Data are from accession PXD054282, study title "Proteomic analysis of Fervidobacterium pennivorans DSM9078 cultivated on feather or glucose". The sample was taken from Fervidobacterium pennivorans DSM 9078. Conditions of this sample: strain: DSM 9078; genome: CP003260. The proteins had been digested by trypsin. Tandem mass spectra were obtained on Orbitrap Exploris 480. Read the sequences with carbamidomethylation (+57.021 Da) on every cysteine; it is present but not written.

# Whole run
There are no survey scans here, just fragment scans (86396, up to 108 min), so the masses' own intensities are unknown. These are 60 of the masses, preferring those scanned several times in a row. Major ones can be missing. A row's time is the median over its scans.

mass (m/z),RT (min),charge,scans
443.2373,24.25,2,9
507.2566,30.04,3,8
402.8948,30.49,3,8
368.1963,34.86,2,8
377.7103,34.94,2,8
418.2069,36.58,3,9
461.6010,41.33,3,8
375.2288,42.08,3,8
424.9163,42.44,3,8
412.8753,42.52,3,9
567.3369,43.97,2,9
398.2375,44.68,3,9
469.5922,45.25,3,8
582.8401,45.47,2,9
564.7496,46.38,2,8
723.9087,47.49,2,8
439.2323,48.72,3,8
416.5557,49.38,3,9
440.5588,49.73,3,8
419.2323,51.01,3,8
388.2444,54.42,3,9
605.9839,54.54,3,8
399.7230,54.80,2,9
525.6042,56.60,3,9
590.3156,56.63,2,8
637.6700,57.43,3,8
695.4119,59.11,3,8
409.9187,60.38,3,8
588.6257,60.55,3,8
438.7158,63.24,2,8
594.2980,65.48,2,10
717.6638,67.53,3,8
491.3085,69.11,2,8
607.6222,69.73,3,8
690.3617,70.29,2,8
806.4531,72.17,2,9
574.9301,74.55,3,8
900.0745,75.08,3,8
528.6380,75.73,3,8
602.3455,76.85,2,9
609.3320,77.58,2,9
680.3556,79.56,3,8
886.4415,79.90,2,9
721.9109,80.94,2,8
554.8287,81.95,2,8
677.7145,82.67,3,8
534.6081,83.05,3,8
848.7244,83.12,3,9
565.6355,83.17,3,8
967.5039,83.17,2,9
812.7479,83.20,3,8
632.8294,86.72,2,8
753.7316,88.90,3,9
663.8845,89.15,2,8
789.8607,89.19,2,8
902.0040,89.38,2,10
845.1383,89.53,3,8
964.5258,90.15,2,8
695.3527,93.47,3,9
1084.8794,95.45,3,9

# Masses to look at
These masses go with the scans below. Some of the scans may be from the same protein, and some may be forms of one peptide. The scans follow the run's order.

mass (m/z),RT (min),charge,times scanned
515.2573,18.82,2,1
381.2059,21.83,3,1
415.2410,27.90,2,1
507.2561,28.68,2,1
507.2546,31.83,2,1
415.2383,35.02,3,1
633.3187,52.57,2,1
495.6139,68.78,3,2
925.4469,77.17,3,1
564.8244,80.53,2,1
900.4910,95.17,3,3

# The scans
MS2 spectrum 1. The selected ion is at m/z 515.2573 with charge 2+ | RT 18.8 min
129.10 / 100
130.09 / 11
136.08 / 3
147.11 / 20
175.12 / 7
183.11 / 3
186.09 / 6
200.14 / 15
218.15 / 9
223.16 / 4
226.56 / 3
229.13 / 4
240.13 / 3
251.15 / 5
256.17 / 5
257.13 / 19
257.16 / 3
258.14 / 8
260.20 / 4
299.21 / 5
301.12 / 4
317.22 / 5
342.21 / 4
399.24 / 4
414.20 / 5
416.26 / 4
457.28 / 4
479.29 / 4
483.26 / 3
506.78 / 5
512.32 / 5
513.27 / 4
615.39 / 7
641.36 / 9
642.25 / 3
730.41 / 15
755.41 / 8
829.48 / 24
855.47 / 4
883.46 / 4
Fragment ions: 129.10 (y1-H2O), 130.09 (y1-NH3), 147.11 (y1), 223.16 (a2), 251.15 (b2), 257.16 (y2-H2O), 258.14 (y2-NH3), 483.26 (prec-CH4SO^2), 642.25 (b5)
Peptide: HLM[+15.9949]DELQK (prob. 90%)
Probably co-isolated: AKVDGQLVAK, 2+, precursor 514.81. Ions: 200.14 (b2), 218.15 (y2), 299.21 (b3), 317.22 (y3), 615.39 (y6), 730.41 (y7), 829.48 (y8)

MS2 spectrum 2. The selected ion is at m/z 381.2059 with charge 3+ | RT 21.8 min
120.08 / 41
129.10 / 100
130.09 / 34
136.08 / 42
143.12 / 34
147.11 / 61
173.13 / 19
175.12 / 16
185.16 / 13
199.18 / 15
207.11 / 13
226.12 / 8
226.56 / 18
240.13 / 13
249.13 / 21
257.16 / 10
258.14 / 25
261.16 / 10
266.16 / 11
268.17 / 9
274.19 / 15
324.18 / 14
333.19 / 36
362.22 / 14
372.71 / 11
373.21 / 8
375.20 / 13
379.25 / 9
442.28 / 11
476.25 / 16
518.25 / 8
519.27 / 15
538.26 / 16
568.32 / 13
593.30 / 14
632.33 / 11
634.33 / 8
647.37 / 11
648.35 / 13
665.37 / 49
Fragment ions: 129.10 (y1-H2O), 130.09 (y1-NH3), 147.11 (y1), 249.13 (b2-NH3), 257.16 (y2-H2O), 258.14 (y2-NH3), 266.16 (b2), 362.22 (b3-NH3), 375.20 (prec-H2O^3), 379.25 (b3), 632.33 (y5)
Peptide: KHLMDELQK (prob. 99%)

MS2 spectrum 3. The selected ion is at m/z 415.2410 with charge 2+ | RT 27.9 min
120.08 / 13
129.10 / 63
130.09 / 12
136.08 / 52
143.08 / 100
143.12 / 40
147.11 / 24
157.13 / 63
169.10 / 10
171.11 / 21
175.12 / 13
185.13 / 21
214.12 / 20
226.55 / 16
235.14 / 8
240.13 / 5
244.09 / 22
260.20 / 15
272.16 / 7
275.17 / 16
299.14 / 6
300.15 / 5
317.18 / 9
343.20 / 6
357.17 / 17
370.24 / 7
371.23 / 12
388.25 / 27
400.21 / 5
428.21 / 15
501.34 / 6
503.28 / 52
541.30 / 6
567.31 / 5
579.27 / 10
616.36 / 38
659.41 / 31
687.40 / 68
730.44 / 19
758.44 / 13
Fragment ions: 129.10 (y1-H2O), 130.09 (y1-NH3), 143.08 (b2), 147.11 (y1), 157.13 (internal-AI-CO), 185.13 (internal-AI), 214.12 (b3), 244.09 (internal-DQ), 260.20 (y2), 300.15 (internal-AID), 357.17 (internal-IDQ), 370.24 (y3-H2O), 371.23 (y3-NH3), 388.25 (y3), 428.21 (internal-AIDQ), 503.28 (y4), 616.36 (y5), 687.40 (y6), 758.44 (y7)
Peptide: AAAIDQLK (prob. 99%)

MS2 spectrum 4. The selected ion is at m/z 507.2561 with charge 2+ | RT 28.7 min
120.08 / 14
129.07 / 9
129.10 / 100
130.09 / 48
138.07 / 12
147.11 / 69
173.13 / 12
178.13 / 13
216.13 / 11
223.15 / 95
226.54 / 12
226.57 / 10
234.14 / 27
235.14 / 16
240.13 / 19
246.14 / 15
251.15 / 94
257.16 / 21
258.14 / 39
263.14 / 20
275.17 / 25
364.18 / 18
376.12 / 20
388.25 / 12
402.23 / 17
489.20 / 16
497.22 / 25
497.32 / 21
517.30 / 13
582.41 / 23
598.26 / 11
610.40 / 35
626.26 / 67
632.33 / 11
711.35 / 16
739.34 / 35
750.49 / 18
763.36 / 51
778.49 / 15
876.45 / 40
Against scan 1, the neutral mass is about 16.00 Da lighter. The peaks in common include that scan's b2 and y1. Moved by the same mass: scan 1's b5 to 626.26.
Fragment ions: 129.10 (y1-H2O), 130.09 (y1-NH3), 147.11 (y1), 223.15 (a2), 251.15 (b2), 257.16 (y2-H2O), 258.14 (y2-NH3), 275.17 (y2), 364.18 (b3-H2O), 376.12 (internal-MDE), 388.25 (y3), 489.20 (internal-LMDE), 497.22 (b4), 517.30 (y4), 598.26 (a5), 626.26 (b5), 632.33 (y5), 711.35 (a6), 739.34 (b6), 763.36 (y6), 876.45 (y7)
Peptide: HLMDELQK (prob. 99%)
Probably co-isolated: RIINIPASK, 2+, precursor 506.32. Ions: 234.14 (y2), 402.23 (y4), 497.32 (b4), 610.40 (b5), 778.49 (b7)

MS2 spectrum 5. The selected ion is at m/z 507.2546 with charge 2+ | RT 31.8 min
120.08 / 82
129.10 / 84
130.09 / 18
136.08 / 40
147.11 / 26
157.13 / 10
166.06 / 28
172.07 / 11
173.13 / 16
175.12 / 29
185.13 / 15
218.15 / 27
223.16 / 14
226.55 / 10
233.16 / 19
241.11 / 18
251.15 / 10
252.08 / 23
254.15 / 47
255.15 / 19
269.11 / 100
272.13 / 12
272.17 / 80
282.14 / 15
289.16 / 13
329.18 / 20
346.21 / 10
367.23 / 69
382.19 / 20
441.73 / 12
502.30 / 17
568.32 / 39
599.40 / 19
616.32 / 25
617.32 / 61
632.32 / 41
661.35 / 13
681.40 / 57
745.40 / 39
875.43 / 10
Same precursor as scan 4, but 3 min later. The peaks in common include that scan's b2, y1 and y5.
Fragment ions: 129.10 (y1-H2O), 130.09 (y1-NH3), 147.11 (y1), 223.16 (a2), 251.15 (b2), 382.19 (b3), 632.32 (y5)
Peptide: HLMDELQK (prob. 80%)

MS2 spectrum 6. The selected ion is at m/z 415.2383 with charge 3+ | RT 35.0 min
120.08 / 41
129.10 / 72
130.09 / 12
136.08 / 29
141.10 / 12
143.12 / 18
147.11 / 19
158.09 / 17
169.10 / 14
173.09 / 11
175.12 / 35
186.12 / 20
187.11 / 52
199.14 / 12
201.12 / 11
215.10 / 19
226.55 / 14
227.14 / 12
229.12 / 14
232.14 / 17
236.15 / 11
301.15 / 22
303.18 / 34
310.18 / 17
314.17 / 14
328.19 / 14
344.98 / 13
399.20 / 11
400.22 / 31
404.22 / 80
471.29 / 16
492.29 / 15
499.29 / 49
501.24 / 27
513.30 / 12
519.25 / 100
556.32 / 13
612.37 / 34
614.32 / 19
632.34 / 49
Fragment ions: 158.09 (y1-NH3), 169.10 (b2-NH3), 173.09 (internal-TA), 175.12 (y1), 186.12 (b2), 187.11 (internal-DV-CO), 199.14 (internal-VV), 201.12 (internal-LD-CO), 215.10 (internal-DV), 229.12 (internal-LD), 232.14 (y2), 301.15 (b3), 303.18 (y3), 314.17 (internal-DVV), 400.22 (b4), 404.22 (y4), 471.29 (a5), 499.29 (b5), 501.24 (y5-H2O), 519.25 (y5), 612.37 (b6), 614.32 (y6-H2O), 632.34 (y6)
Peptide: GKDVVILDTAGR (prob. 99%)

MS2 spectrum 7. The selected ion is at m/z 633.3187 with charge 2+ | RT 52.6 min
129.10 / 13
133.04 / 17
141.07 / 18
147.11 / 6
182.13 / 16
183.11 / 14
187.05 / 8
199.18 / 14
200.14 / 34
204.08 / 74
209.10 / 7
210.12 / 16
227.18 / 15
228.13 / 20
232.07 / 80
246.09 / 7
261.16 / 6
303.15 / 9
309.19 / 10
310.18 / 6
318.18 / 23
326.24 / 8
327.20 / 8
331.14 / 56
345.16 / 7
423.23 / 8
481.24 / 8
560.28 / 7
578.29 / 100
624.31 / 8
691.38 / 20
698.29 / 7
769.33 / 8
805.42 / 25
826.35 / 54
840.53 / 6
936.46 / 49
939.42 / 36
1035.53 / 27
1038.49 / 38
Fragment ions: 133.04 (immonium C(cam)), 200.14 (a2), 210.12 (b2-H2O), 228.13 (b2), 309.19 (b3-H2O), 310.18 (b3-NH3), 327.20 (b3), 423.23 (y3), 560.28 (y10-H2O^2), 624.31 (prec-H2O^2), 698.29 (y5), 769.33 (y6), 826.35 (y7), 939.42 (y8), 1038.49 (y9)
Peptide: QVVLGACDTFR (prob. 99%)
Probably co-isolated: CAVMNLPYGGGK, 2+, precursor 633.80. Ions: 147.11 (y1), 232.07 (b2), 261.16 (y3), 318.18 (y4), 331.14 (b3), 481.24 (y5), 578.29 (y6), 691.38 (y7), 805.42 (y8), 936.46 (y9), 1035.53 (y10)

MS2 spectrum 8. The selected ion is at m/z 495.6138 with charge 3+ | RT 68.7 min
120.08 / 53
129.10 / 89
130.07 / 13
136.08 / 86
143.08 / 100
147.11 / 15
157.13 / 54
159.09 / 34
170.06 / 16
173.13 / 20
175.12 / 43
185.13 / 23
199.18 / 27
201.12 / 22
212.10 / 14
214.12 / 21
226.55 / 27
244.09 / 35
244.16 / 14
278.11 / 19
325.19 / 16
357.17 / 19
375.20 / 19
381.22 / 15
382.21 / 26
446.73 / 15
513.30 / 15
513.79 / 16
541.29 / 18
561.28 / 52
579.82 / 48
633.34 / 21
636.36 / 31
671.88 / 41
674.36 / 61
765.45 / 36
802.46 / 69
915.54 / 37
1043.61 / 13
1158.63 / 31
Relative to scan 3, the neutral mass is about 655.35 Da heavier. Shared peaks include scan 3's b2 and b3. Moved by the same mass: scan 3's y1 to 802.46 (y6 here), y2 to 915.54 (y7 here), y3 to 1043.61 (y8 here), y4 to 1158.63 (y9 here).
Fragment ions: 143.08 (b2), 157.13 (internal-AI-CO), 159.09 (immonium W), 175.12 (y1), 185.13 (internal-AI), 214.12 (b3), 244.09 (internal-DQ), 375.20 (y3), 513.30 (y8-H2O^2), 513.79 (y8-NH3^2), 561.28 (y4), 579.82 (y9^2), 636.36 (y10^2), 671.88 (y11^2), 674.36 (y5), 802.46 (y6), 915.54 (y7), 1043.61 (y8), 1158.63 (y9)
Peptide: AAAIDQLKIWAER (prob. 99%)

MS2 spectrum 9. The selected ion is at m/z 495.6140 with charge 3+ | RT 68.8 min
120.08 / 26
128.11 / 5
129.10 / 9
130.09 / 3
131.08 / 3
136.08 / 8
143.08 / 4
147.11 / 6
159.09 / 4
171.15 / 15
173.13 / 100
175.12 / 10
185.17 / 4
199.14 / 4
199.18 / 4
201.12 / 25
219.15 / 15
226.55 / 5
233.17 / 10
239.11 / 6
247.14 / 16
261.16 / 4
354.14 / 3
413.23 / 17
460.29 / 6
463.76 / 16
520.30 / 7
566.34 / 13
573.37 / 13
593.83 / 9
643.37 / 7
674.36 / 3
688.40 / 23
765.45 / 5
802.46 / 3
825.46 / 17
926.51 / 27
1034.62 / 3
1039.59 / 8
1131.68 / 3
The same precursor as scan 8 and at about the same time. Shared peaks include scan 8's b2, y1, y5 and y6.
Fragment ions: 143.08 (b2), 159.09 (immonium W), 175.12 (y1), 674.36 (y5), 802.46 (y6)
Peptide: AAAIDQLKIWAER (prob. 90%)
Probably co-isolated: SIVFITHDIATIR, 3+, precursor 495.95. Ions: 201.12 (b2), 460.29 (y4), 573.37 (y5), 688.40 (y6), 825.46 (y7), 926.51 (y8), 1039.59 (y9)

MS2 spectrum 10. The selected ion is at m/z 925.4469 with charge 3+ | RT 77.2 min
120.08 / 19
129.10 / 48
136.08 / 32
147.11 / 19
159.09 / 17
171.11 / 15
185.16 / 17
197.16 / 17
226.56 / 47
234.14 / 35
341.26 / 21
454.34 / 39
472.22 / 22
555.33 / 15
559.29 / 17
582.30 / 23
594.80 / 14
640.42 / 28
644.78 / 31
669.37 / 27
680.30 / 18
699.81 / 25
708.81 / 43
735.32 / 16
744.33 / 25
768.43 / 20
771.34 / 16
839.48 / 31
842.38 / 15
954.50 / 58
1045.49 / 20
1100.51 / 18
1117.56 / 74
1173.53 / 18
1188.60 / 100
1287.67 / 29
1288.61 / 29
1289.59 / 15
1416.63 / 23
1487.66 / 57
Fragment ions: 120.08 (immonium F), 129.10 (y1-H2O), 136.08 (immonium Y), 147.11 (y1), 171.11 (internal-AV), 234.14 (y2), 555.33 (y5), 559.29 (y10^2), 594.80 (y11^2), 644.78 (b13^2), 669.37 (y6), 680.30 (b14^2), 699.81 (b15-H2O^2), 708.81 (b15^2), 735.32 (b16-H2O^2), 744.33 (b16^2), 768.43 (y7), 839.48 (y8), 954.50 (y9), 1045.49 (b10), 1117.56 (y10), 1173.53 (b12), 1188.60 (y11), 1287.67 (y12), 1416.63 (b15), 1487.66 (b16)
Peptide: SGATFIAHMEGADAGAVAYDAVNHAISK (prob. 99%)

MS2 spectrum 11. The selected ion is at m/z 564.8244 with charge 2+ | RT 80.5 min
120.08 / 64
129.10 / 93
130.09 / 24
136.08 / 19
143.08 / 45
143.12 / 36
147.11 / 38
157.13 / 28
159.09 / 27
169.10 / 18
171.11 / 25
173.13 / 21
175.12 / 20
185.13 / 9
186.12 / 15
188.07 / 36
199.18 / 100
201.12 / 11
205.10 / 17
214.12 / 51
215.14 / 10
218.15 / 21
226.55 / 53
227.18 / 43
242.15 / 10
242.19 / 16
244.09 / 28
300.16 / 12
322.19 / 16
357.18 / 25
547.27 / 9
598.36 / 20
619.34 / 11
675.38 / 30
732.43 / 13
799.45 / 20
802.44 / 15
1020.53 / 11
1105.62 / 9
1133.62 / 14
Relative to scan 3, this peptide measures about 299.17 Da heavier. Recurring here: scan 3's b2 and b3. Shifted by that mass: that scan's y4 to 802.44 (y6 here).
Fragment ions: 143.08 (b2), 159.09 (immonium W), 186.12 (a3), 205.10 (y1), 214.12 (b3), 802.44 (y6)
Peptide: AAAIDQLKIW (prob. 75%)

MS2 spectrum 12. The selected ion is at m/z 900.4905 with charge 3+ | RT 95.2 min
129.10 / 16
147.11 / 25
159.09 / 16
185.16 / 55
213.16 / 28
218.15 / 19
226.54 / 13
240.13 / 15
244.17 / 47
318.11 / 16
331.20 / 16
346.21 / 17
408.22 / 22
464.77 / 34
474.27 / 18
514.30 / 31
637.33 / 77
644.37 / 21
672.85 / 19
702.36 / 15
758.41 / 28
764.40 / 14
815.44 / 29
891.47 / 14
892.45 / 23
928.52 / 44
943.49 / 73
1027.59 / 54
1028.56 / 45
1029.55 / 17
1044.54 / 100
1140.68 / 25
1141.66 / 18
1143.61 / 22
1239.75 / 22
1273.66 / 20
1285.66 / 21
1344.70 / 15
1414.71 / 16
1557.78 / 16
Fragment ions: 129.10 (y1-H2O), 147.11 (y1), 185.16 (a2), 213.16 (b2), 218.15 (y2), 240.13 (internal-PAA), 318.11 (internal-MDA), 346.21 (y3), 408.22 (b8^2), 474.27 (y4), 514.30 (b10^2), 644.37 (y6), 758.41 (y7), 815.44 (b8), 943.49 (y9), 1027.59 (b10), 1044.54 (y10), 1140.68 (b11), 1143.61 (y11), 1239.75 (b12)
Peptide: LVPAAPHEVLLVMDAVTGQNGLQQAK (prob. 75%); alternatively LVPAAPHELVLVMDAVTGQNGLQQAK (prob. 25%)
The order of two neighbouring residues is in doubt.

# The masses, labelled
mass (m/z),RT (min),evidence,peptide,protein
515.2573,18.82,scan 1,HLM[+15.9949]DELQK,ftsY
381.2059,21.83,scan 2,KHLMDELQK,ftsY
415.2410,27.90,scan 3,AAAIDQLK,ftsY
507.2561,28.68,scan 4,HLMDELQK,ftsY
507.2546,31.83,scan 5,HLMDELQK (uncertain),"ftsY, if the peptide is right"
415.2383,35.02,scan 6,GKDVVILDTAGR,ftsY
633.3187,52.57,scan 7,QVVLGACDTFR,ftsY
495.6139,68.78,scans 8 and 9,AAAIDQLKIWAER,ftsY
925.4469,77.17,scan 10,SGATFIAHMEGADAGAVAYDAVNHAISK,ftsY
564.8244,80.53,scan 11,AAAIDQLKIW (uncertain),"ftsY, if the peptide is right"
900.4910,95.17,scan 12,LVPAAPHEVLLVMDAVTGQNGLQQAK (uncertain),"ftsY, if the peptide is right"

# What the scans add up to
- Scans 1, 2, 3, 4, 6, 7, 8, 9 and 10: 7 peptides of Signal recognition particle receptor FtsY (ftsY, H9UEZ5). These scans cover residues 123-186 and 191-199 of its 306 residues. Scans 5, 11 and 12 may belong here too.